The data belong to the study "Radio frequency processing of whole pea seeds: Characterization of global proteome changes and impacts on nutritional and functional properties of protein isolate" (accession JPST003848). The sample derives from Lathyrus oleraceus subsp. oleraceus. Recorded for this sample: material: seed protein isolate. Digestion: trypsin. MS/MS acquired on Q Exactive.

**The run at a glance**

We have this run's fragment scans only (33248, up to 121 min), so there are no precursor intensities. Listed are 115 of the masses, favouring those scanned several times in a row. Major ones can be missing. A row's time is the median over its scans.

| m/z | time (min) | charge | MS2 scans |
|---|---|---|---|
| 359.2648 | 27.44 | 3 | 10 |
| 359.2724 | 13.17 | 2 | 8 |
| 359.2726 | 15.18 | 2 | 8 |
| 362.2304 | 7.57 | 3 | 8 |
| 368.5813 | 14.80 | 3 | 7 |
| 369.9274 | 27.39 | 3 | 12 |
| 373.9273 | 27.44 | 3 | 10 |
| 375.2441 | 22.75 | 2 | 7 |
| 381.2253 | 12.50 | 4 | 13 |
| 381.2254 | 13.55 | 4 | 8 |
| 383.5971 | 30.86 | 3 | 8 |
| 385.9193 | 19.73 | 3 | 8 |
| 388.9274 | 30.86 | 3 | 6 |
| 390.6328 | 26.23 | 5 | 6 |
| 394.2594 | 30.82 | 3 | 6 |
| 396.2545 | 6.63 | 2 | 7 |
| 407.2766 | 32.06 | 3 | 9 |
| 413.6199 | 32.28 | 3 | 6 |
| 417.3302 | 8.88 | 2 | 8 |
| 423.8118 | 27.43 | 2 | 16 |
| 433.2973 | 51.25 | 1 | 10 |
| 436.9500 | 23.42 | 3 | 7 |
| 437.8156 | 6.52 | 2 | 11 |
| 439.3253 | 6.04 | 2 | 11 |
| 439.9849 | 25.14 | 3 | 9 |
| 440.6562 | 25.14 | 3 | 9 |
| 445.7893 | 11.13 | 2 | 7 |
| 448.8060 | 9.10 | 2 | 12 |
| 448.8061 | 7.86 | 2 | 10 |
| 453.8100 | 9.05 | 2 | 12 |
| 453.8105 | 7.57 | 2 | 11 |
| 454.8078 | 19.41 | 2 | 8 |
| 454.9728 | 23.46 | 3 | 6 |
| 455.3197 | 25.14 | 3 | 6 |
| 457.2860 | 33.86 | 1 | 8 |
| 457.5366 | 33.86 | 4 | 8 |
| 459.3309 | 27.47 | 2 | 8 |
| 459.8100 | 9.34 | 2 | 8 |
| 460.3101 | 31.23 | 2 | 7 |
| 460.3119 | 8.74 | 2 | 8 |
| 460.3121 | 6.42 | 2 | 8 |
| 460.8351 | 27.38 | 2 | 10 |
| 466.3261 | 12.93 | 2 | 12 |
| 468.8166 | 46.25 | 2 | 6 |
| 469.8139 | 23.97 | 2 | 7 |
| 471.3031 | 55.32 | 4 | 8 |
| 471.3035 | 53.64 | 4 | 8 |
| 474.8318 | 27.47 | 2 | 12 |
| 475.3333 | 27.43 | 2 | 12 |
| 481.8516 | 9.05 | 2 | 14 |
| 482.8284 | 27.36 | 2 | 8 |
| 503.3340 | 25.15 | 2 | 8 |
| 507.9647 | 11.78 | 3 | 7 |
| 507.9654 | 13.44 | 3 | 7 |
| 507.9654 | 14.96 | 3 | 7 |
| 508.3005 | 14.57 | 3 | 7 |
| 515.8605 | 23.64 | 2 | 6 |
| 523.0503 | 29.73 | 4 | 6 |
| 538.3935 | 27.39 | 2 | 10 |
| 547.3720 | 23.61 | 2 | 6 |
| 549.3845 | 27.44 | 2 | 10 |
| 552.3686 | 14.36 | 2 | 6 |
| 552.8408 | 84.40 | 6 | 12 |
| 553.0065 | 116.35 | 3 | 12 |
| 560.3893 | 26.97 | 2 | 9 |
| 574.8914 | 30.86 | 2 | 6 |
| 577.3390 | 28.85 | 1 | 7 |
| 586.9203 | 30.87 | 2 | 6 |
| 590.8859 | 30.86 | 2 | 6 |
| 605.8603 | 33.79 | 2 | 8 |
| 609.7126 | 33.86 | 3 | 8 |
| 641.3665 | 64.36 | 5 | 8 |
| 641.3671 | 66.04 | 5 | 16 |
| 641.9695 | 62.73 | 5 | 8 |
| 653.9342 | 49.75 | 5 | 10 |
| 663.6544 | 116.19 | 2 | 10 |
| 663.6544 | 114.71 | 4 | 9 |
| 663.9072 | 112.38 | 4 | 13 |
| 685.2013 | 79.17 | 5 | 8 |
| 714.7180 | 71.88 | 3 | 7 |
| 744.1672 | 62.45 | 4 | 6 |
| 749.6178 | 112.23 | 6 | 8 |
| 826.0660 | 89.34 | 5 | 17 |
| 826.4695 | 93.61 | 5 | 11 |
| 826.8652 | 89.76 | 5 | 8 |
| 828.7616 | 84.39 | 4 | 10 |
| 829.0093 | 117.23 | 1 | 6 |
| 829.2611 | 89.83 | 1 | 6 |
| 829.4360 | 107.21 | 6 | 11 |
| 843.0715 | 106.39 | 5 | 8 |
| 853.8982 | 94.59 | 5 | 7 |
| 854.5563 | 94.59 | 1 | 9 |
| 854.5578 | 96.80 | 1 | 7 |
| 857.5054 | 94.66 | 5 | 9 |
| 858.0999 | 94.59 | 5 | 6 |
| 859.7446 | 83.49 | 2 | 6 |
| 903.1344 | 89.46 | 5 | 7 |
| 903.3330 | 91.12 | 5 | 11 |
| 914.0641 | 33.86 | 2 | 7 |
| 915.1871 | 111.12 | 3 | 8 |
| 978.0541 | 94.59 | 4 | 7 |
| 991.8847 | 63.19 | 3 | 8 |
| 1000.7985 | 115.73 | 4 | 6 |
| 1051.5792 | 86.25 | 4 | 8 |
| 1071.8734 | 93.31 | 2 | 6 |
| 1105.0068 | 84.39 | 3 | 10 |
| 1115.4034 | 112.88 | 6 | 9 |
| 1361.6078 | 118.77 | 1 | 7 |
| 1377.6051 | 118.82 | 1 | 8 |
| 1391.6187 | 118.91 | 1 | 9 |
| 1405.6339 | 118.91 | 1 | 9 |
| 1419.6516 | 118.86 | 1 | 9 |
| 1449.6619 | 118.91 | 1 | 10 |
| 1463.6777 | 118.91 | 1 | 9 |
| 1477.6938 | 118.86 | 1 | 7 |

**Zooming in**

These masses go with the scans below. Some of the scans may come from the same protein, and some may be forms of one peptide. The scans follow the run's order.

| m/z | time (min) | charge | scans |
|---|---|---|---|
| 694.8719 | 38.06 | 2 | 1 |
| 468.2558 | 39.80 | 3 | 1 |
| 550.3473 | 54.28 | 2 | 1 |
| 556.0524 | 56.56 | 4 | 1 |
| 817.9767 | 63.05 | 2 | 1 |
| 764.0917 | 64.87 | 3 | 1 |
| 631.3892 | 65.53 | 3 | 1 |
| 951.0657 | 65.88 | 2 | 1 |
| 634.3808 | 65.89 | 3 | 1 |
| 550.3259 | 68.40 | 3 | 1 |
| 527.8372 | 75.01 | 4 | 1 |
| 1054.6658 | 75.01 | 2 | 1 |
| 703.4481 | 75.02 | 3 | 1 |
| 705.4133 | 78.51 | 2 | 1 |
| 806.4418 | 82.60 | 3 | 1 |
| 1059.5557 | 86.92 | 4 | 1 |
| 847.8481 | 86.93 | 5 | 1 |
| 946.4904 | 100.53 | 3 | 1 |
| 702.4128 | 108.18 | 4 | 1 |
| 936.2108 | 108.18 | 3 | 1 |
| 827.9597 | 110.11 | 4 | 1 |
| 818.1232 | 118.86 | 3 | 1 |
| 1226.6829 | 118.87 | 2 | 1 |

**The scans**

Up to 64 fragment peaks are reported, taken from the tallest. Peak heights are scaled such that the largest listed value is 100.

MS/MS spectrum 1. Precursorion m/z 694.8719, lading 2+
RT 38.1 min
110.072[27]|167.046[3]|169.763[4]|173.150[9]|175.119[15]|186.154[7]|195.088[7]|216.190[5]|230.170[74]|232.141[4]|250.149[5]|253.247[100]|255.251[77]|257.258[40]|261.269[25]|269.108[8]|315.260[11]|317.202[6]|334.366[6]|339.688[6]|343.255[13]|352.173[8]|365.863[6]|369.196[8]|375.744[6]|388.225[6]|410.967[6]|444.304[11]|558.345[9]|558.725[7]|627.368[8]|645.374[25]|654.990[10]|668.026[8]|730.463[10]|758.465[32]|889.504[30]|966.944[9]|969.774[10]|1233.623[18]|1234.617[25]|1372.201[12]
Suggested sequence: (+229.16)-ITNSLMMHGR
Certainty: possible
Next best: (+229.16)-LTNSLMMHGR - possible
These differ only by I and L, which have the same mass.
Peaks accounted for under the best match: 110.07 immonium H, 175.12 y1, 230.17 tag ion, 232.14 y2, 315.26 a1, 343.26 b1, 352.17 y3-NH3, 369.20 y3, 444.30 b2, 558.35 b3, 627.37 b4-H2O, 645.37 b4, 730.46 a5, 758.47 b5, 889.50 b6

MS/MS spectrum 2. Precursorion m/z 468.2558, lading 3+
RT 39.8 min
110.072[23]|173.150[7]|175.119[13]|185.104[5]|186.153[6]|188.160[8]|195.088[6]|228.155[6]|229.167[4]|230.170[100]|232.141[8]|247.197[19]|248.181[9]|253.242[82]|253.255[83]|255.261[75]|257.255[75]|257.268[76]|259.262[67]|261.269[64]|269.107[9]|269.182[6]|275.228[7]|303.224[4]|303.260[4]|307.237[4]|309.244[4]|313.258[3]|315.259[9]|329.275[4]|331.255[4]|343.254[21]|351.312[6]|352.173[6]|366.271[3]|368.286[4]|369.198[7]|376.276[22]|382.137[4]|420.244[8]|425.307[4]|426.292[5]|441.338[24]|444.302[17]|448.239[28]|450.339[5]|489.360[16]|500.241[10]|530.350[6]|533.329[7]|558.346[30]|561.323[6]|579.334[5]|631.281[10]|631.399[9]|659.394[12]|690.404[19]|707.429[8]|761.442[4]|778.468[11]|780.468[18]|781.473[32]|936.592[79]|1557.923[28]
Suggested sequence: (+229.16)-LTNTLMMHGR
Certainty: probable
Peaks accounted for: 110.07 immonium H, 175.12 y1, 185.10 y3²⁺, 230.17 tag ion, 232.14 y2, 315.26 a1, 343.25 b1, 352.17 y3-NH3, 369.20 y3, 426.29 b2-H2O, 444.30 b2, 500.24 y4, 530.35 a3, 558.35 b3, 631.28 y5, 631.40 a4, 659.39 b4

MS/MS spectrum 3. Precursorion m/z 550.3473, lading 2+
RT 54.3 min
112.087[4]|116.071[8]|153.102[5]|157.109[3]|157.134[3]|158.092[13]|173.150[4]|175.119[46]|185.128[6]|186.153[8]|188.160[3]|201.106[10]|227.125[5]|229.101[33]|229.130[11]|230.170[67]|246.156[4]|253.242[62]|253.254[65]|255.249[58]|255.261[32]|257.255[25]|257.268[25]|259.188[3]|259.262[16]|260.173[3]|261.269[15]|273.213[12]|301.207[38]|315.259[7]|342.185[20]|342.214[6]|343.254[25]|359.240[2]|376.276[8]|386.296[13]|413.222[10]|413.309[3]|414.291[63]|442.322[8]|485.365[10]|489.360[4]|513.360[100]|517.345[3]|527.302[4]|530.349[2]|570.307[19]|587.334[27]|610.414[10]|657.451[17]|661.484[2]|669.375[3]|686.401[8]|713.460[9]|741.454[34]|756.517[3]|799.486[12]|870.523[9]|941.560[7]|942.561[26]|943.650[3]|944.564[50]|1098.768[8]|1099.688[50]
Suggested sequence: (+229.16)-ALVPMIAR
Certainty: confident
Peaks accounted for: 112.09 immonium R-NH3, 157.11 y1-H2O, 158.09 y1-NH3, 175.12 y1, 229.13 y2-NH3, 230.17 tag ion, 246.16 y2, 273.21 a1, 301.21 b1, 342.19 internal PMI, 342.21 y3-NH3, 359.24 y3, 386.30 a2, 413.22 internal PMIA, 414.29 b2, 485.37 a3, 513.36 b3, 570.31 y5-NH3, 587.33 y5, 610.41 b4, 669.38 y6-NH3, 686.40 y6, 713.46 a5, 741.45 b5, 799.49 y7, 1099.69 prec

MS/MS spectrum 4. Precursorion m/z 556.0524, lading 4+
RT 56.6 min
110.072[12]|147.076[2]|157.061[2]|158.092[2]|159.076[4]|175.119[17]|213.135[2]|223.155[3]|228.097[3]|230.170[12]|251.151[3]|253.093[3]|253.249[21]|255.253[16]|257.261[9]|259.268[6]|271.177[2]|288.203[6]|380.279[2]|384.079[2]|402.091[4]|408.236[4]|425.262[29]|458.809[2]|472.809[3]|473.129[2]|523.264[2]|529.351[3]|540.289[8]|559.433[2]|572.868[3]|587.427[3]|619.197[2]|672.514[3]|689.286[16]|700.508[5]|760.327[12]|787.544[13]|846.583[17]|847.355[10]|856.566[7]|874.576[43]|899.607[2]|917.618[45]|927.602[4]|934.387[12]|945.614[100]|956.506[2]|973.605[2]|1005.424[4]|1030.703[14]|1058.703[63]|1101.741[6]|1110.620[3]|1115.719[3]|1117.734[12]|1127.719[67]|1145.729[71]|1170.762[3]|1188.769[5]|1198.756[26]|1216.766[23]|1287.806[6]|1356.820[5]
Suggested sequence: [+229.1629]-K[+229.1629]LSSALSAASSAC[+45.9877]DHIR
Certainty: probable
Peaks accounted for: 110.07 immonium H, 158.09 y1-NH3, 159.08 internal SA, 175.12 y1, 213.14 y3²⁺, 223.16 internal HI-CO, 230.17 tag ion, 251.15 internal HI, 253.09 internal DH, 271.18 y2-NH3, 288.20 y2, 402.09 internal C[+45.9877]DH, 408.24 y3-NH3, 425.26 y3, 473.13 internal AC[+45.9877]DH, 523.26 y4-NH3, 540.29 y4, 559.43 a1, 587.43 b1, 672.51 a2, 689.29 y5, 700.51 b2, 760.33 y6, 787.54 b3, 846.58 a4, 847.36 y7, 856.57 b4-H2O, 874.58 b4, 917.62 a5, 927.60 b5-H2O, 934.39 y8, 945.61 b5, 1005.42 y9, 1030.70 a6, 1058.70 b6, 1117.73 a7, 1127.72 b7-H2O, 1145.73 b7, 1188.77 a8, 1198.76 b8-H2O, 1216.77 b8, 1287.81 b9, 1356.82 b10-H2O

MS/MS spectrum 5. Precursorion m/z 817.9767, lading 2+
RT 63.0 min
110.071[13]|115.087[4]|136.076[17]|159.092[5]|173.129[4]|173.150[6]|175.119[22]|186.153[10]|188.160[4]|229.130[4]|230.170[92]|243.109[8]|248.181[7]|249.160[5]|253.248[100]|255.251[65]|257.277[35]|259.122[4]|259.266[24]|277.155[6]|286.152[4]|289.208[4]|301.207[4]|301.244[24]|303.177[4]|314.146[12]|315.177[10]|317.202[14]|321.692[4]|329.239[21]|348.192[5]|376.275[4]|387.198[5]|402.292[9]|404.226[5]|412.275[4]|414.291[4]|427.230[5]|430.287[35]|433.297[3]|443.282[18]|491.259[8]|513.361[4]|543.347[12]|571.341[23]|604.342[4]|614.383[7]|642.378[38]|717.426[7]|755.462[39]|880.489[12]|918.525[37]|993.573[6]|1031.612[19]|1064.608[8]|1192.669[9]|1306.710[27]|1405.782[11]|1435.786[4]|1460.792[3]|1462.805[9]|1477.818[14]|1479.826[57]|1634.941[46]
Suggested sequence: (+229.16)-VNQAIYLISTGAR
Certainty: confident
Peaks accounted for: 136.08 immonium Y, 175.12 y1, 229.13 y2-NH3, 230.17 tag ion, 286.15 y3-NH3, 301.24 a1, 303.18 y3, 314.15 internal NQA, 329.24 b1, 348.19 internal AIY, 387.20 y4-NH3, 404.23 y4, 427.23 internal NQAI, 443.28 b2, 491.26 y5, 543.35 a3, 571.34 b3, 604.34 y6, 614.38 a4, 642.38 b4, 717.43 y7, 755.46 b5, 880.49 y8, 918.53 b6, 993.57 y9, 1031.61 b7, 1064.61 y10, 1192.67 y11, 1306.71 y12, 1634.94 prec

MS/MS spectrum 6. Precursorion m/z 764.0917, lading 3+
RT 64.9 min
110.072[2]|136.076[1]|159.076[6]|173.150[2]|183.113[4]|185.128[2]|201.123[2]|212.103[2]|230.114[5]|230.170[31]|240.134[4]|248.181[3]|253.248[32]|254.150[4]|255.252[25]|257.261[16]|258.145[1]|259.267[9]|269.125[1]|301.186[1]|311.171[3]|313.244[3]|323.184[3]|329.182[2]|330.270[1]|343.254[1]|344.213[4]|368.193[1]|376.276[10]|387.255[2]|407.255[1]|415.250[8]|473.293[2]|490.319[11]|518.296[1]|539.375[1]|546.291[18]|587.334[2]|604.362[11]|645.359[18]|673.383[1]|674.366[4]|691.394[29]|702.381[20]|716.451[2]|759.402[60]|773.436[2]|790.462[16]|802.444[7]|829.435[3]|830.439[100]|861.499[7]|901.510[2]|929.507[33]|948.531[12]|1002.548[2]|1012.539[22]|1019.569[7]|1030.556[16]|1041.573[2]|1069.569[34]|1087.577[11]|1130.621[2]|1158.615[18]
Suggested sequence: (+229.16)-NAMVGGAVTGALASAVSNNK(+229.16)
Certainty: confident
Peaks accounted for: 159.08 internal TG, 183.11 internal VT-H2O, 185.13 internal AL, 201.12 internal VT, 212.10 internal TGA-H2O, 230.11 internal TGA, 230.17 tag ion, 240.13 internal VTG-H2O, 258.15 internal VTG, 329.18 internal GAVT, 344.21 b1, 376.28 y1, 387.26 a2, 415.25 b2, 473.29 y2-NH3, 490.32 y2, 518.30 a3, 546.29 b3, 587.33 y3-NH3, 604.36 y3, 645.36 b4, 673.38 y4-H2O, 674.37 y4-NH3, 691.39 y4, 702.38 b5, 759.40 b6, 773.44 y5-NH3, 790.46 y5, 802.44 a7, 830.44 b7, 861.50 y6, 901.51 a8, 929.51 b8, 948.53 y7, 1002.55 y8-NH3, 1012.54 b9-H2O, 1019.57 y8, 1030.56 b9, 1069.57 b10-H2O, 1087.58 b10, 1130.62 a11, 1158.62 b11

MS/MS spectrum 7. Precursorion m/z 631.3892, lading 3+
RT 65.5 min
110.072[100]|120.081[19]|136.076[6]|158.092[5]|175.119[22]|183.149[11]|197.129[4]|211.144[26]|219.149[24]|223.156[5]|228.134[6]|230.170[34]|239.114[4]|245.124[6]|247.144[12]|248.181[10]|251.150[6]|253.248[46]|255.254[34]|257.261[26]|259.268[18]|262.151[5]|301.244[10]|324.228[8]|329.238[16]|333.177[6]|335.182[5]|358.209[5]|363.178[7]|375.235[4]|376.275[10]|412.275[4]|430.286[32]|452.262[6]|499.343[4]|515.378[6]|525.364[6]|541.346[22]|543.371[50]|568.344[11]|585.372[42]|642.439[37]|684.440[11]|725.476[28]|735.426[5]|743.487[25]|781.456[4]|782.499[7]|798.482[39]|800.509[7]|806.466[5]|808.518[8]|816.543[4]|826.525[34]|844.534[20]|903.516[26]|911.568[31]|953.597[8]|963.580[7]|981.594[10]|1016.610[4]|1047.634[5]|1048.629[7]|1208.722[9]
Suggested sequence: (+229.16)-VTIVTTHLNVPLISR
Certainty: confident
Peaks accounted for: 110.07 immonium H, 158.09 y1-NH3, 175.12 y1, 183.15 internal PL-CO, 197.13 internal VP, 211.14 internal PL, 223.16 internal HL-CO, 228.13 internal LN, 230.17 tag ion, 239.11 internal TH, 245.12 y2-NH3, 251.15 internal HL, 262.15 y2, 301.24 a1, 324.23 internal PLI, 329.24 b1, 358.21 y3-NH3, 375.24 y3, 412.28 b2-H2O, 430.29 b2, 515.38 a3, 525.36 b3-H2O, 543.37 b3, 568.34 y5-NH3, 585.37 y5, 642.44 b4, 684.44 y6, 725.48 b5-H2O, 743.49 b5, 781.46 y7-NH3, 798.48 y7, 816.54 a6, 826.53 b6-H2O, 844.53 b6, 911.57 y8, 953.60 a7, 963.58 b7-H2O, 981.59 b7, 1048.63 y9, 1208.72 b9

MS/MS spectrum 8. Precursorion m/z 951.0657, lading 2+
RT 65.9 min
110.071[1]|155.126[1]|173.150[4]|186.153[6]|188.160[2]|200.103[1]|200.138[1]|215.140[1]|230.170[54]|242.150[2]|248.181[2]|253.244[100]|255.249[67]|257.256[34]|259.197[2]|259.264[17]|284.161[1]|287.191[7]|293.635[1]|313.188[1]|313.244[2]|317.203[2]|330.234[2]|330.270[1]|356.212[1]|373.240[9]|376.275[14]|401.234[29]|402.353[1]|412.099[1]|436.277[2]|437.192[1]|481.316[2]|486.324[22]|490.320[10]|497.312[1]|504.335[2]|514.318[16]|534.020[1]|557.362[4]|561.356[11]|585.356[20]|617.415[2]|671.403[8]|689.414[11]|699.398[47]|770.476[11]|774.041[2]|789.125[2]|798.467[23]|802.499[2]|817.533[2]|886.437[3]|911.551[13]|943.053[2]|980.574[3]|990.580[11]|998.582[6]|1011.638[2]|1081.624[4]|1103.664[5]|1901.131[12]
Suggested sequence: (+229.16)-GNIANVISTIQANK(+229.16)
Certainty: confident
Peaks accounted for: 200.10 internal QA, 215.14 internal TI, 230.17 tag ion, 242.15 internal IQ, 259.20 a1, 287.19 b1, 313.19 internal IQA, 373.24 a2, 376.28 y1, 401.23 b2, 486.32 a3, 490.32 y2, 514.32 b3, 557.36 a4, 561.36 y3, 585.36 b4, 671.40 y4-H2O, 689.41 y4, 699.40 b5, 770.48 a6, 798.47 b6, 802.50 y5, 911.55 b7, 980.57 b8-H2O, 990.58 y7, 998.58 b8, 1081.62 b9-H2O, 1103.66 y8, 1901.13 prec

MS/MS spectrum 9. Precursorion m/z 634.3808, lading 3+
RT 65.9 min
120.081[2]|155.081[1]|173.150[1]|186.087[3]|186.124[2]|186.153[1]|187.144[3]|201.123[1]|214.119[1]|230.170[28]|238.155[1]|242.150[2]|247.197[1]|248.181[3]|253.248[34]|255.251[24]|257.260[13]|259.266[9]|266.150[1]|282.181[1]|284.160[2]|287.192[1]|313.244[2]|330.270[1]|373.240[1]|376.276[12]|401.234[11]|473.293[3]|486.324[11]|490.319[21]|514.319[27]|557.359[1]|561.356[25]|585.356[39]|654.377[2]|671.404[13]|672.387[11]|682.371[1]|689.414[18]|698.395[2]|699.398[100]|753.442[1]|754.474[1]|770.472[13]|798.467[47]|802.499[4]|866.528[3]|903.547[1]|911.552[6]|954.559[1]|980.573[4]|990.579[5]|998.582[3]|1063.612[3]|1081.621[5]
Same neutral mass as scan 8, at another charge and at about the same time. The peaks in common include scan 8's b7, b8, y1, y2, y3, y4, y5 and y7.
Suggested sequence: (+229.16)-GNIANVISTIQANK(+229.16)
Certainty: confident
Peaks accounted for: 186.09 internal AN, 186.12 internal NV-CO, 201.12 internal IS, 214.12 internal NV, 230.17 tag ion, 242.15 internal IQ, 287.19 b1, 373.24 a2, 376.28 y1, 401.23 b2, 473.29 y2-NH3, 486.32 a3, 490.32 y2, 514.32 b3, 557.36 a4, 561.36 y3, 585.36 b4, 671.40 y4-H2O, 672.39 y4-NH3, 682.37 b5-NH3, 689.41 y4, 699.40 b5, 770.47 a6, 798.47 b6, 802.50 y5, 903.55 y6, 911.55 b7, 980.57 b8-H2O, 990.58 y7, 998.58 b8, 1081.62 b9-H2O

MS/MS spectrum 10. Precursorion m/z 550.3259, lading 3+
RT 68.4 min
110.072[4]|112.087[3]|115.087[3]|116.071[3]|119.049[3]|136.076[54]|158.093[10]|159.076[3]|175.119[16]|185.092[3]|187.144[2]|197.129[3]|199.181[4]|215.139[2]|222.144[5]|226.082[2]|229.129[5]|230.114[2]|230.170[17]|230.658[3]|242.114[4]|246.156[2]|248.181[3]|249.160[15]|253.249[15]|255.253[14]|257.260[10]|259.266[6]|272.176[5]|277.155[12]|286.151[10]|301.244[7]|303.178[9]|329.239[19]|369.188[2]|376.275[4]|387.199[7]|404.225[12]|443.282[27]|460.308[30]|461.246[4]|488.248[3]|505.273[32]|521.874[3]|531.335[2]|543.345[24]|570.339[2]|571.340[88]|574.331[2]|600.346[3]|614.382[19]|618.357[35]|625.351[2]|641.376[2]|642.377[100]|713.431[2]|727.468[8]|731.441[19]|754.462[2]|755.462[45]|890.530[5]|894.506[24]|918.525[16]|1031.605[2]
Suggested sequence: (+229.16)-VNQAIYLLTTGAR
Certainty: confident
Peaks accounted for: 112.09 immonium R-NH3, 136.08 immonium Y, 158.09 y1-NH3, 159.08 internal TG, 175.12 y1, 187.14 internal LT-CO, 197.13 internal LT-H2O, 215.14 internal LT, 229.13 y2-NH3, 230.11 internal TGA, 230.17 tag ion, 246.16 y2, 249.16 internal IY-CO, 277.16 internal IY, 286.15 y3-NH3, 301.24 a1, 303.18 y3, 329.24 b1, 387.20 y4-NH3, 404.23 y4, 443.28 b2, 488.25 y5-NH3, 505.27 y5, 543.35 a3, 571.34 b3, 600.35 y6-H2O, 614.38 a4, 618.36 y6, 625.35 b4-NH3, 642.38 b4, 713.43 y7-H2O, 727.47 a5, 731.44 y7, 755.46 b5, 890.53 a6, 894.51 y8, 918.53 b6, 1031.61 b7

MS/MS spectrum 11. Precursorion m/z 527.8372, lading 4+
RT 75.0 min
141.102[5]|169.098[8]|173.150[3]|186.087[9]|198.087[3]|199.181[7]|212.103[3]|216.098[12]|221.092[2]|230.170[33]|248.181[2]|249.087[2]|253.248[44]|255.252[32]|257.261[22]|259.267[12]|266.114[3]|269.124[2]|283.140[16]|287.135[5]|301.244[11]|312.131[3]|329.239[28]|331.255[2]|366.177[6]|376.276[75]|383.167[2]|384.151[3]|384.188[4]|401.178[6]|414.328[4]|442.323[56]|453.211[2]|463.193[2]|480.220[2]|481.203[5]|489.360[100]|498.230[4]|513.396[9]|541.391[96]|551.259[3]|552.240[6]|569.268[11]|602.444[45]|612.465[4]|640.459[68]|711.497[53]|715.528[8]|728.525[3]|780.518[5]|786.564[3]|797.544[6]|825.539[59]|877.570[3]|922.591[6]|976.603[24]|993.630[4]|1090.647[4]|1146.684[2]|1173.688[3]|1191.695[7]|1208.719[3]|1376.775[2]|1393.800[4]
Suggested sequence: (+229.16)-VLVVANPANTNALILK(+229.16)
Certainty: confident
Peaks accounted for: 141.10 internal PA-CO, 169.10 internal PA, 186.09 internal AN, 198.09 internal NT-H2O, 212.10 internal NP, 216.10 internal NT, 230.17 tag ion, 269.12 internal ANT-H2O, 283.14 internal ANP, 287.14 internal ANT, 301.24 a1, 329.24 b1, 376.28 y1, 384.19 internal PANT, 401.18 internal ANTN, 414.33 a2, 442.32 b2, 489.36 y2, 498.23 internal PANTN, 513.40 a3, 541.39 b3, 569.27 internal PANTNA, 602.44 y3, 612.47 a4, 640.46 b4, 711.50 b5, 715.53 y4, 786.56 y5, 797.54 a6, 825.54 b6, 922.59 b7, 976.60 b8-NH3, 993.63 b8, 1090.65 b9-NH3, 1191.70 b10-NH3, 1208.72 b10, 1376.78 b12-NH3, 1393.80 b12

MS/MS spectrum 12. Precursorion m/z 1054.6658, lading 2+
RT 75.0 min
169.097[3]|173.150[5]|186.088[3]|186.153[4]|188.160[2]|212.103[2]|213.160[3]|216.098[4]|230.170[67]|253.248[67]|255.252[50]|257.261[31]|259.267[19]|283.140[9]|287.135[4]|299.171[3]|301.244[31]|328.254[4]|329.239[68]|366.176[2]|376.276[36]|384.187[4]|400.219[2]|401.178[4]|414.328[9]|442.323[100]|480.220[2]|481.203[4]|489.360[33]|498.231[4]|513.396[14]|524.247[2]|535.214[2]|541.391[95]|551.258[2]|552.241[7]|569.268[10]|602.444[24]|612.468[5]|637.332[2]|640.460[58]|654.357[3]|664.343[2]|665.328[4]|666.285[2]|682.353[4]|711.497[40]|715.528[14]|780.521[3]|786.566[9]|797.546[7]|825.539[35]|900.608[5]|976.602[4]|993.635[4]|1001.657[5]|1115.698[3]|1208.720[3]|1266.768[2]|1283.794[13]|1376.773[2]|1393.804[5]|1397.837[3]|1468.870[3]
The same neutral mass as scan 11, at another charge and at about the same time. Shared peaks include that scan's b8, b10, b12, y1, y2, y3, y4 and y5.
Suggested sequence: (+229.16)-VLVVANPANTNALILK(+229.16)
Certainty: confident
Peaks accounted for: 169.10 internal PA, 186.09 internal AN, 212.10 internal NP, 213.16 internal LV, 216.10 internal NT, 230.17 tag ion, 283.14 internal ANP, 287.14 internal ANT, 299.17 internal NAL, 301.24 a1, 329.24 b1, 376.28 y1, 384.19 internal PANT, 400.22 internal TNAL, 401.18 internal ANTN, 414.33 a2, 442.32 b2, 489.36 y2, 498.23 internal PANTN, 513.40 a3, 541.39 b3, 569.27 internal PANTNA, 602.44 y3, 612.47 a4, 640.46 b4, 711.50 b5, 715.53 y4, 786.57 y5, 797.55 a6, 825.54 b6, 900.61 y6, 976.60 b8-NH3, 993.64 b8, 1001.66 y7, 1115.70 y8, 1208.72 b10, 1266.77 y10-NH3, 1283.79 y10, 1376.77 b12-NH3, 1393.80 b12, 1397.84 y11, 1468.87 y12

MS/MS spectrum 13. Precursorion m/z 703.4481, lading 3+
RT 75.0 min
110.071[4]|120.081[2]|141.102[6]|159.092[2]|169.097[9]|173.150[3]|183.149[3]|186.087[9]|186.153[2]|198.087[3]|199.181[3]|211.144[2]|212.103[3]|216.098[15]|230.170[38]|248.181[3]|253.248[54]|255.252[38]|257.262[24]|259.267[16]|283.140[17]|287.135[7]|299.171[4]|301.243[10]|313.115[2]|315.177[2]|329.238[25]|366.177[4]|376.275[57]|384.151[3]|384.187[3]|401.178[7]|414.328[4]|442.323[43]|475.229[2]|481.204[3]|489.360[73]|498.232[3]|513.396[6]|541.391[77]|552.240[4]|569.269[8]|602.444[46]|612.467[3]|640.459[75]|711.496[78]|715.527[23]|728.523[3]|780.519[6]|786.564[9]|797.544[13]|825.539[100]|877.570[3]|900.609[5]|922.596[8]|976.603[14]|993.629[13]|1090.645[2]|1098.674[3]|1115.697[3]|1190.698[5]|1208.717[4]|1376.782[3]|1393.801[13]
The same neutral mass as scan 11, at another charge and at about the same time. The peaks in common include scan 11's b8, b10, b12, y1, y2, y3, y4 and y5.
Suggested sequence: (+229.16)-VLVVANPANTNALILK(+229.16)
Certainty: confident
Peaks accounted for: 141.10 internal PA-CO, 169.10 internal PA, 186.09 internal AN, 198.09 internal NT-H2O, 212.10 internal NP, 216.10 internal NT, 230.17 tag ion, 283.14 internal ANP, 287.14 internal ANT, 299.17 internal NAL, 301.24 a1, 329.24 b1, 376.28 y1, 384.19 internal PANT, 401.18 internal ANTN, 414.33 a2, 442.32 b2, 489.36 y2, 498.23 internal PANTN, 513.40 a3, 541.39 b3, 569.27 internal PANTNA, 602.44 y3, 612.47 a4, 640.46 b4, 711.50 b5, 715.53 y4, 786.56 y5, 797.54 a6, 825.54 b6, 900.61 y6, 922.60 b7, 976.60 b8-NH3, 993.63 b8, 1090.65 b9-NH3, 1098.67 y8-NH3, 1115.70 y8, 1190.70 b10-H2O, 1208.72 b10, 1376.78 b12-NH3, 1393.80 b12

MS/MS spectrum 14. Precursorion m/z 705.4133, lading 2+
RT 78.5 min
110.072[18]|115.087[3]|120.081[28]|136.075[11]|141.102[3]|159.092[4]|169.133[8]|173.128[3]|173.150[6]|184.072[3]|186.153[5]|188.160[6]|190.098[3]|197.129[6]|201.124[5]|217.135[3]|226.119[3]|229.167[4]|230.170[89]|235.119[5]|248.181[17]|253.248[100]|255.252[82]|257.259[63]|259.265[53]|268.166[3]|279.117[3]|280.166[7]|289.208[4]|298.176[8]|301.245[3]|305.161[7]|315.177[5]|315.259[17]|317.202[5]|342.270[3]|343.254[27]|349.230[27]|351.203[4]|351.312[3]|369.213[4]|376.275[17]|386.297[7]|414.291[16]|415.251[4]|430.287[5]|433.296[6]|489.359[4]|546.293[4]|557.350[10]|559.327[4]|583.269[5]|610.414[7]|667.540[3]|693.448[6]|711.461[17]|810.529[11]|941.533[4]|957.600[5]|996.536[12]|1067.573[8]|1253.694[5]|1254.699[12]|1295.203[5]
Suggested sequence: (+229.16)-LAPVTVFMFR
Certainty: confident
Peaks accounted for: 120.08 immonium F, 230.17 tag ion, 268.17 internal APV, 280.17 internal PVT-H2O, 298.18 internal PVT, 305.16 y2-NH3, 315.26 a1, 343.25 b1, 369.21 internal APVT, 386.30 a2, 414.29 b2, 583.27 y4-NH3, 610.41 b4, 693.45 b5-H2O, 711.46 b5, 810.53 b6, 957.60 b7, 996.54 y8, 1067.57 y9

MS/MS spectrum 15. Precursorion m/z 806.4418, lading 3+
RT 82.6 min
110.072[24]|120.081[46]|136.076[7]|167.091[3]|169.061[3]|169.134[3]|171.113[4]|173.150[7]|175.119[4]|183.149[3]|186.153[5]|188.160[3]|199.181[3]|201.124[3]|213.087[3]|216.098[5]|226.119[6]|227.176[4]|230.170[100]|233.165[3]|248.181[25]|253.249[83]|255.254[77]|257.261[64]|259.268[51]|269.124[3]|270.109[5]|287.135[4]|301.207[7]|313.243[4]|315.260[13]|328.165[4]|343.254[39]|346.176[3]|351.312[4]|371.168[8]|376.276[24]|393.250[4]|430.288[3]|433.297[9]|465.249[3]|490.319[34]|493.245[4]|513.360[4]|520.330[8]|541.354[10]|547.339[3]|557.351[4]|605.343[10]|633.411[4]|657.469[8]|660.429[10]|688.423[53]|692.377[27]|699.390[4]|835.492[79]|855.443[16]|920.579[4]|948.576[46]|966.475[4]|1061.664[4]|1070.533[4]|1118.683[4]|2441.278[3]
Suggested sequence: (+229.16)-LPTFFLIGQTSQYSDNK(+229.16)
Certainty: confident
Peaks accounted for: 120.08 immonium F, 136.08 immonium Y, 171.11 internal IG, 199.18 internal LI-CO, 216.10 internal SQ, 227.18 internal LI, 230.17 tag ion, 269.12 internal GQT-H2O, 287.14 internal GQT, 315.26 a1, 328.17 internal PTF-H2O, 343.25 b1, 346.18 internal PTF, 376.28 y1, 490.32 y2, 493.25 internal PTFF, 513.36 a3, 541.35 b3, 605.34 y3, 660.43 a4, 688.42 b4, 692.38 y4, 835.49 b5, 855.44 y5, 920.58 a6, 948.58 b6, 966.48 y6-NH3, 1061.66 b7, 1070.53 y7, 1118.68 b8

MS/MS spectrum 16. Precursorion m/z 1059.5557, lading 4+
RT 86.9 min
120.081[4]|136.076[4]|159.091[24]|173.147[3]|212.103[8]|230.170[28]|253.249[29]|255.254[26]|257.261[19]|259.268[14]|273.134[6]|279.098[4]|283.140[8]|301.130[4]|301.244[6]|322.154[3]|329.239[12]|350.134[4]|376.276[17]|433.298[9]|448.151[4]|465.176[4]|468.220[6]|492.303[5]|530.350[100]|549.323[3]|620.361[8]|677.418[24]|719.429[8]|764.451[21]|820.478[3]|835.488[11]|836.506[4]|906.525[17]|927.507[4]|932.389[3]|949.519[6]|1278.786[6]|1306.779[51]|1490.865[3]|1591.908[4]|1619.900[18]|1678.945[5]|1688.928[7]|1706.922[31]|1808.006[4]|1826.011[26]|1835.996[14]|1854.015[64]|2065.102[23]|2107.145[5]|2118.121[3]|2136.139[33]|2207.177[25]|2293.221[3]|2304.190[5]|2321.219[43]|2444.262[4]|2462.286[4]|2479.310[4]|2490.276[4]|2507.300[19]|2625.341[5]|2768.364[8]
Suggested sequence: (+229.16)-VYGAVTEK(+229.16)PSESFPNAANWYDAVSSSLAASFPGK(+229.16)
Certainty: confident
Peaks accounted for: 120.08 immonium F, 136.08 immonium Y, 159.09 immonium W, 212.10 internal PN, 230.17 tag ion, 273.13 internal NW-CO, 279.10 internal YD, 283.14 internal PNA, 301.13 internal NW, 301.24 a1, 329.24 b1, 350.13 internal YDA, 376.28 y1, 433.30 y2, 465.18 internal WYD, 468.22 internal PNAAN, 492.30 b2, 530.35 y3, 549.32 b3, 620.36 b4, 677.42 y4, 719.43 b5, 764.45 y5, 820.48 b6, 835.49 y6, 906.53 y7, 927.51 b13²⁺, 949.52 b7, 1278.79 a8, 1306.78 b8, 1490.87 b10, 1591.91 a11, 1619.90 b11, 1688.93 b12-H2O, 1826.01 a13, 1836.00 b13-H2O, 1854.02 b13, 2065.10 b15, 2118.12 b16-H2O, 2136.14 b16, 2207.18 b17, 2293.22 a18, 2304.19 b18-NH3, 2321.22 b18, 2479.31 a19, 2490.28 b19-NH3, 2507.30 b19, 2768.36 b21-NH3

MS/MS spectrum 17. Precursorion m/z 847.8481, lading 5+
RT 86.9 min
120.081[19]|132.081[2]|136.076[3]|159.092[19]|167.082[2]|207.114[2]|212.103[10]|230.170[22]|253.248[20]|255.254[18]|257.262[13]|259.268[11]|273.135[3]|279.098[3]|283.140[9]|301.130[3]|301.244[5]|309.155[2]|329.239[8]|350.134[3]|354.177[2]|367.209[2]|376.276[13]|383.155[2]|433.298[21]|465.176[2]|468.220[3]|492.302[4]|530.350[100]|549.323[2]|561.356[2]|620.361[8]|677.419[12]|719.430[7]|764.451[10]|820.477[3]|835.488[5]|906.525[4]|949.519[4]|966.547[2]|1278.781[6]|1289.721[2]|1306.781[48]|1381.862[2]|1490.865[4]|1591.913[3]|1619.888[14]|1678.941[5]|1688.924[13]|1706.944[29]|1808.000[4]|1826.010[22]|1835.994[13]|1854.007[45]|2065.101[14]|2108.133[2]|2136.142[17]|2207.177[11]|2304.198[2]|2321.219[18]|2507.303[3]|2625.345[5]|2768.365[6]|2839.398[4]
The same neutral mass as scan 16, at another charge and at about the same time. Recurring here: scan 16's b19, y1, y2, y3, y4, y5, y6 and y7.
Suggested sequence: (+229.16)-VYGAVTEK(+229.16)PSESFPNAANWYDAVSSSLAASFPGK(+229.16)
Certainty: confident
Peaks accounted for: 120.08 immonium F, 136.08 immonium Y, 159.09 immonium W, 212.10 internal PN, 230.17 tag ion, 273.14 internal NW-CO, 279.10 internal YD, 283.14 internal PNA, 301.13 internal NW, 301.24 a1, 329.24 b1, 350.13 internal YDA, 354.18 internal PNAA, 376.28 y1, 433.30 y2, 465.18 internal WYD, 468.22 internal PNAAN, 492.30 b2, 530.35 y3, 549.32 b3, 620.36 b4, 677.42 y4, 719.43 b5, 764.45 y5, 820.48 b6, 835.49 y6, 906.53 y7, 949.52 b7, 1278.78 a8, 1306.78 b8, 1490.87 b10, 1678.94 a12, 1688.92 b12-H2O, 1706.94 b12, 1826.01 a13, 1835.99 b13-H2O, 1854.01 b13, 2065.10 b15, 2108.13 a16, 2136.14 b16, 2207.18 b17, 2304.20 b18-NH3, 2321.22 b18, 2507.30 b19, 2768.37 b21-NH3, 2839.40 b22-NH3

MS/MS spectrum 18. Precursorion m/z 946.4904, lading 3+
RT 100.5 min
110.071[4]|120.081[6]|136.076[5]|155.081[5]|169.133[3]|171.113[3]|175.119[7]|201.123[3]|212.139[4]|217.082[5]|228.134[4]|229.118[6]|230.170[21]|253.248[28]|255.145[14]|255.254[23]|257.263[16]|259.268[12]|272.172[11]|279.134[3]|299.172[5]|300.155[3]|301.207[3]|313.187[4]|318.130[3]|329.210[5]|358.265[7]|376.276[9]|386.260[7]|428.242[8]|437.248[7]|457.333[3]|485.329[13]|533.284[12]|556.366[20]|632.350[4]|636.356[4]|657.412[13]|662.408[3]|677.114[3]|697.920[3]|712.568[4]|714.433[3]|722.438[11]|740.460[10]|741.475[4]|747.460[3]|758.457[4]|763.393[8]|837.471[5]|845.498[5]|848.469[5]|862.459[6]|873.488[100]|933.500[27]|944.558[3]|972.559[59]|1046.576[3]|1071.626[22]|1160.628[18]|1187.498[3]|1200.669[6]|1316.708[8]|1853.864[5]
Suggested sequence: [+229.1629]-GVVATTDVVEAC[+45.9877]TGVNIAVMVGGFPR
Certainty: probable
Peaks accounted for: 120.08 immonium F, 171.11 internal VA, 175.12 y1, 201.12 internal VE-CO, 217.08 internal TD, 228.13 internal NI, 229.12 internal VE, 230.17 tag ion, 255.15 y2-NH3, 272.17 y2, 299.17 internal NIA, 300.16 internal VEA, 318.13 internal TTD, 358.27 a2, 386.26 b2, 457.33 a3, 485.33 b3, 533.28 y5, 556.37 b4, 632.35 y6, 657.41 b5, 758.46 b6, 763.39 y7, 845.50 a7, 862.46 y8, 873.49 b7, 933.50 y9, 944.56 a8, 972.56 b8, 1046.58 y10, 1071.63 b9, 1160.63 y11, 1200.67 b10, 1316.71 y13

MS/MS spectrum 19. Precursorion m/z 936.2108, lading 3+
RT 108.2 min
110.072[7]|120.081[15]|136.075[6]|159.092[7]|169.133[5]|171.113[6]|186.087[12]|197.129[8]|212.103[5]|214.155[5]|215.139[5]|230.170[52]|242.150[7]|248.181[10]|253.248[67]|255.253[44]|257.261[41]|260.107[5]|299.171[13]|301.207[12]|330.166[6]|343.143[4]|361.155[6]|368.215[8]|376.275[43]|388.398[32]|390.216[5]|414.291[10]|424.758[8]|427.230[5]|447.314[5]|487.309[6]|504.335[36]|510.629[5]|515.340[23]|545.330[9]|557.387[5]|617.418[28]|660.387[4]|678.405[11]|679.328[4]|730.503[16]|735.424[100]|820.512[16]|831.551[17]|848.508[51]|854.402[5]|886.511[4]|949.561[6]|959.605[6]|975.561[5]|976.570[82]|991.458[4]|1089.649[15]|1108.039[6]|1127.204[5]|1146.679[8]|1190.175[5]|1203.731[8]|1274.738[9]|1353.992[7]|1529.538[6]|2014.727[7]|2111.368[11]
Suggested sequence: (+229.16)-ALTYGIQIGQITDIMQTLLQK(+229.16)
Certainty: confident
Peaks accounted for: 136.08 immonium Y, 171.11 internal GI, 186.09 internal GQ, 197.13 internal LT-H2O, 214.16 internal IQ-CO, 215.14 internal LT, 230.17 tag ion, 242.15 internal IQ, 260.11 internal MQ, 299.17 internal GIQ, 301.21 b1, 330.17 internal ITD, 343.14 internal MQT-H2O, 361.16 internal MQT, 376.28 y1, 414.29 b2, 427.23 internal QIGQ, 487.31 y2-NH3, 504.34 y2, 515.34 b3, 617.42 y3, 660.39 b4-H2O, 678.41 b4, 730.50 y4, 735.42 b5, 820.51 a6, 831.55 y5, 848.51 b6, 959.61 y6, 976.57 b7, 1089.65 b8, 1146.68 b9, 1203.73 y8, 1274.74 b10

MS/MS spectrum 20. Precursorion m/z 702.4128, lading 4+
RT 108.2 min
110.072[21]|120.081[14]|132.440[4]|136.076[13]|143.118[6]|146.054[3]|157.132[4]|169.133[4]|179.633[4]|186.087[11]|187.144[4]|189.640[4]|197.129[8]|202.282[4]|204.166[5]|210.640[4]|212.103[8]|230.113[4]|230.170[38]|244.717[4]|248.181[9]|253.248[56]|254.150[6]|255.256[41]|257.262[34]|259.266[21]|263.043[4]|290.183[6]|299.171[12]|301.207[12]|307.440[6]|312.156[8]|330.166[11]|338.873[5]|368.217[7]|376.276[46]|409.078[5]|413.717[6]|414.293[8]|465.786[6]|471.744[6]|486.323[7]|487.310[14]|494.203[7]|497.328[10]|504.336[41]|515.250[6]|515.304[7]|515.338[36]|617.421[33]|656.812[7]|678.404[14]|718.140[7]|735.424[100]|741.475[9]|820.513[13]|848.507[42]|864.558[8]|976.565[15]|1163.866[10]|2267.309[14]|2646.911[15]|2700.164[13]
The same neutral mass as scan 19, in a different charge state and at about the same time. The peaks in common include that scan's b3, b4, b5, b6, b7, y1, y2 and y3.
Suggested sequence: (+229.16)-ALTYGIQIGQITDIMQTLLQK(+229.16)
Certainty: confident
Peaks accounted for: 136.08 immonium Y, 186.09 internal GQ, 212.10 internal QT-H2O, 230.11 internal QT, 230.17 tag ion, 299.17 internal GIQ, 301.21 b1, 312.16 internal ITD-H2O, 330.17 internal ITD, 376.28 y1, 414.29 b2, 486.32 y2-H2O, 487.31 y2-NH3, 497.33 b3-H2O, 504.34 y2, 515.34 b3, 617.42 y3, 678.40 b4, 735.42 b5, 820.51 a6, 848.51 b6, 976.57 b7

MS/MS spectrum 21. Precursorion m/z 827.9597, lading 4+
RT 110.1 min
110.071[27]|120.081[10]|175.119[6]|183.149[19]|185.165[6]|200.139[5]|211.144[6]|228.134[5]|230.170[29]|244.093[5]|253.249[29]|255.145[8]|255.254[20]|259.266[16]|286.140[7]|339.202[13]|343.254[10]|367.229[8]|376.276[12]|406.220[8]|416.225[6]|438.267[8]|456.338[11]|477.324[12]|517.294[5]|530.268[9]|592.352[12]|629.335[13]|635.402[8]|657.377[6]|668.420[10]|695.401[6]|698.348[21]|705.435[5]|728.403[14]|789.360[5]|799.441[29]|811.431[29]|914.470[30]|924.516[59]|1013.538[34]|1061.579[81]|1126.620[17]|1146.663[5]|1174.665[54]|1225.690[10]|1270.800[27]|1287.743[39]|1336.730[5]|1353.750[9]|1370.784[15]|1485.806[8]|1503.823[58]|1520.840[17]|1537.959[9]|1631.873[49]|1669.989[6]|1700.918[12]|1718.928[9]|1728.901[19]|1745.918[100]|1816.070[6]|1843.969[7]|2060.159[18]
Suggested sequence: (+229.16)-HAMEIIHLLTDQNPIQVIVDAVVNSGPR
Certainty: confident
Peaks accounted for: 110.07 immonium H, 175.12 y1, 183.15 internal PI-CO, 200.14 internal QV-CO, 211.14 internal PI, 228.13 internal QV, 230.17 tag ion, 244.09 internal DQ, 255.15 y2-NH3, 286.14 internal VDA, 339.20 internal PIQ, 367.23 b1, 406.22 b5²⁺, 416.23 y4, 438.27 b2, 530.27 y5, 629.34 y6, 698.35 b4, 728.40 y7, 799.44 y8, 811.43 b5, 914.47 y9, 924.52 b6, 1013.54 y10, 1061.58 b7, 1126.62 y11, 1146.66 a8, 1174.67 b8, 1225.69 y12, 1287.74 b9, 1336.73 y13-NH3, 1353.75 y13, 1370.78 b10-H2O, 1485.81 b11-H2O, 1503.82 b11, 1631.87 b12, 1728.90 b13-NH3, 1745.92 b13

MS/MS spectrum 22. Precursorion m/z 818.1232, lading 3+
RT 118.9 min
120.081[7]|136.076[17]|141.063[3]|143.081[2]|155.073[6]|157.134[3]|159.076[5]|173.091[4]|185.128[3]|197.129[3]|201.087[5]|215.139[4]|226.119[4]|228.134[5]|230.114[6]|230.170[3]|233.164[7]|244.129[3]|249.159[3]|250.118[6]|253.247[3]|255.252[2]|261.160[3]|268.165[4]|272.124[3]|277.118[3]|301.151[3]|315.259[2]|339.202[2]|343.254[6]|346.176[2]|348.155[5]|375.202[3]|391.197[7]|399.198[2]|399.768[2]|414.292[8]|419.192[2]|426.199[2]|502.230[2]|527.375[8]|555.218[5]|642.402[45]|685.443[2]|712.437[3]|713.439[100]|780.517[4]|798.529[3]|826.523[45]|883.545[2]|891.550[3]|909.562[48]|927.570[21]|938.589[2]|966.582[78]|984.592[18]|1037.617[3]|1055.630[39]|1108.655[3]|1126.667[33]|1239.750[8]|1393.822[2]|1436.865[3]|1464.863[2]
Suggested sequence: (+229.16)-IAIDAITGAAIATAAEFINYLT
Certainty: confident
Peaks accounted for: 120.08 immonium F, 136.08 immonium Y, 143.08 internal AA, 157.13 internal AI-CO, 159.08 internal TG, 173.09 internal AT, 185.13 internal AI, 201.09 internal AE, 215.14 y2-H2O, 226.12 internal ATA-H2O, 228.13 internal IN, 230.11 internal TGA, 230.17 tag ion, 233.16 internal FI-CO, 244.13 internal ATA, 261.16 internal FI, 272.12 internal AAE, 277.12 internal EF, 301.15 internal TGAA, 315.26 a1, 343.25 b1, 348.16 internal AEF, 375.20 internal FIN, 391.20 internal INY, 414.29 b2, 419.19 internal AAEF, 527.38 b3, 642.40 b4, 685.44 a5, 713.44 b5, 798.53 a6, 826.52 b6, 909.56 b7-H2O, 927.57 b7, 966.58 b8-H2O, 984.59 b8, 1037.62 b9-H2O, 1055.63 b9, 1108.66 b10-H2O, 1126.67 b10, 1239.75 b11, 1393.82 b13-H2O, 1464.86 b14-H2O

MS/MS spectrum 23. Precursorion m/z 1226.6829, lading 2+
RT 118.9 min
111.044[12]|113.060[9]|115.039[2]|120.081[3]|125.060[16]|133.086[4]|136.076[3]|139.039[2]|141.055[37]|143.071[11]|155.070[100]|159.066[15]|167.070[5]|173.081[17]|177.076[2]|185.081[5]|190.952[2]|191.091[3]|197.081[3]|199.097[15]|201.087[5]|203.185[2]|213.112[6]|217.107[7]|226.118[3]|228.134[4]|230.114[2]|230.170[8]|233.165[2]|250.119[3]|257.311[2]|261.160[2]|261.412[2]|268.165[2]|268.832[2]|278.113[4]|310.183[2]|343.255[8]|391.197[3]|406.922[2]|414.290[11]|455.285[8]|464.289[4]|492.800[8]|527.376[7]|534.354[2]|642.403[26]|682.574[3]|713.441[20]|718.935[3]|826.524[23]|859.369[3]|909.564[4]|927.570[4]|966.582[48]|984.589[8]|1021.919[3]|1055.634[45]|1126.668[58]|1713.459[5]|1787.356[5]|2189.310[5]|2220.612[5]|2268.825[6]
Same neutral mass as scan 22, in a different charge state and at about the same time. Shared peaks include that scan's b3, b4, b5, b6, b7, b8, b9 and b10.
Suggested sequence: (+229.16)-IAIDAITGAAIATAAEFINYLT
Certainty: probable
Peaks accounted for: 120.08 immonium F, 136.08 immonium Y, 201.09 internal AE, 228.13 internal IN, 230.11 internal TGA, 230.17 tag ion, 233.17 internal FI-CO, 250.12 internal NY-CO, 261.16 internal FI, 278.11 internal NY, 343.26 b1, 391.20 internal INY, 414.29 b2, 527.38 b3, 642.40 b4, 713.44 b5, 826.52 b6, 909.56 b7-H2O, 927.57 b7, 966.58 b8-H2O, 984.59 b8, 1055.63 b9, 1126.67 b10

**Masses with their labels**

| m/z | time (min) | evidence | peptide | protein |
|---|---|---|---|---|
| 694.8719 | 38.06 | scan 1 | (+229.16)-ITNSLMMHGR (I or L uncertain) | Ribosomal protein S5 (A0A9D4XU33) |
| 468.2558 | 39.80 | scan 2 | (+229.16)-LTNTLMMHGR | a variant or close relative of Ribosomal protein S5 (A0A9D4XU33) |
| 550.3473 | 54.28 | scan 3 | (+229.16)-ALVPMIAR | Malate dehydrogenase (A0A9D4W9U4) |
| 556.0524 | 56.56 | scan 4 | [+229.1629]-K[+229.1629]LSSALSAASSAC[+45.9877]DHIR | Malate dehydrogenase (A0A9D4W9U4) |
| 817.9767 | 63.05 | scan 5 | (+229.16)-VNQAIYLISTGAR | a variant or close relative of Ribosomal protein S5 (A0A9D4XU33) |
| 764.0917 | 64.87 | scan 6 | (+229.16)-NAMVGGAVTGALASAVSNNK(+229.16) | Outer envelope pore protein 16 (A0A9D4X498) |
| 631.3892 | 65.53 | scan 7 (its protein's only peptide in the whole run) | (+229.16)-VTIVTTHLNVPLISR | Glycosyltransferase (A0A9D4ZWD0) (rests on one peptide) |
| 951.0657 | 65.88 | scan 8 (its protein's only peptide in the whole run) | (+229.16)-GNIANVISTIQANK(+229.16) | Eukaryotic translation initiation factor 3 subunit M (A0A9D5BFP1) (rests on one peptide) |
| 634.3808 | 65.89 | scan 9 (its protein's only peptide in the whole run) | (+229.16)-GNIANVISTIQANK(+229.16) | Eukaryotic translation initiation factor 3 subunit M (A0A9D5BFP1) (rests on one peptide) |
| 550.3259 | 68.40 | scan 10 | (+229.16)-VNQAIYLLTTGAR | Ribosomal protein S5 (A0A9D4XU33) |
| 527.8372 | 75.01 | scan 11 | (+229.16)-VLVVANPANTNALILK(+229.16) | Malate dehydrogenase (A0A9D4W9U4) |
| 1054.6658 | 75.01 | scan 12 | (+229.16)-VLVVANPANTNALILK(+229.16) | Malate dehydrogenase (A0A9D4W9U4) |
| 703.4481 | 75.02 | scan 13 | (+229.16)-VLVVANPANTNALILK(+229.16) | Malate dehydrogenase (A0A9D4W9U4) |
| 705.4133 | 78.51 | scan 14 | (+229.16)-LAPVTVFMFR | DUF7894 domain-containing protein (A0A9D4YK16) |
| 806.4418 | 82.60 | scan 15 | (+229.16)-LPTFFLIGQTSQYSDNK(+229.16) | DUF7894 domain-containing protein (A0A9D4YK16) |
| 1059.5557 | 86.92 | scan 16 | (+229.16)-VYGAVTEK(+229.16)PSESFPNAANWYDAVSSSLAASFPGK(+229.16) | Translation elongation factor EF1B beta/delta subunit guanine nucleotide exchange domain-containing protein (A0A9D4Y628) |
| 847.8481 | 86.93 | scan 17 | (+229.16)-VYGAVTEK(+229.16)PSESFPNAANWYDAVSSSLAASFPGK(+229.16) | Translation elongation factor EF1B beta/delta subunit guanine nucleotide exchange domain-containing protein (A0A9D4Y628) |
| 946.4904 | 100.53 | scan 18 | [+229.1629]-GVVATTDVVEAC[+45.9877]TGVNIAVMVGGFPR | Malate dehydrogenase (A0A9D4W9U4) |
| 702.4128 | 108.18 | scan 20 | (+229.16)-ALTYGIQIGQITDIMQTLLQK(+229.16) | DUF7894 domain-containing protein (A0A9D4YK16) |
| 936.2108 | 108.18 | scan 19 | (+229.16)-ALTYGIQIGQITDIMQTLLQK(+229.16) | DUF7894 domain-containing protein (A0A9D4YK16) |
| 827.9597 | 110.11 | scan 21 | (+229.16)-HAMEIIHLLTDQNPIQVIVDAVVNSGPR | Ribosomal protein S5 (A0A9D4XU33) |
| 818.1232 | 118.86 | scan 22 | (+229.16)-IAIDAITGAAIATAAEFINYLT | Outer envelope pore protein 16 (A0A9D4X498) |
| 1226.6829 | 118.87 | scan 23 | (+229.16)-IAIDAITGAAIATAAEFINYLT | Outer envelope pore protein 16 (A0A9D4X498) |

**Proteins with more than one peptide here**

- Scans 1, 2, 5, 10 and 21: 5 peptides of Ribosomal protein S5 (KIW84_031092, A0A9D4XU33) or of its close relatives.
- Scans 3, 4, 11, 12, 13 and 18: 4 peptides of Malate dehydrogenase (KIW84_063357, A0A9D4W9U4). These scans cover residues 20-27, 68-93, 127-142 and 240-256 of its 332 residues.
- Scans 6, 22 and 23: 2 peptides of Outer envelope pore protein 16 (KIW84_057846, A0A9D4X498). These scans cover residues 102-121 and 125-146 of its 146 residues.
- Scans 14, 15, 19 and 20: 3 peptides of DUF7894 domain-containing protein (KIW84_010459, A0A9D4YK16). These scans cover residues 3-12, 131-151 and 178-194 of its 242 residues.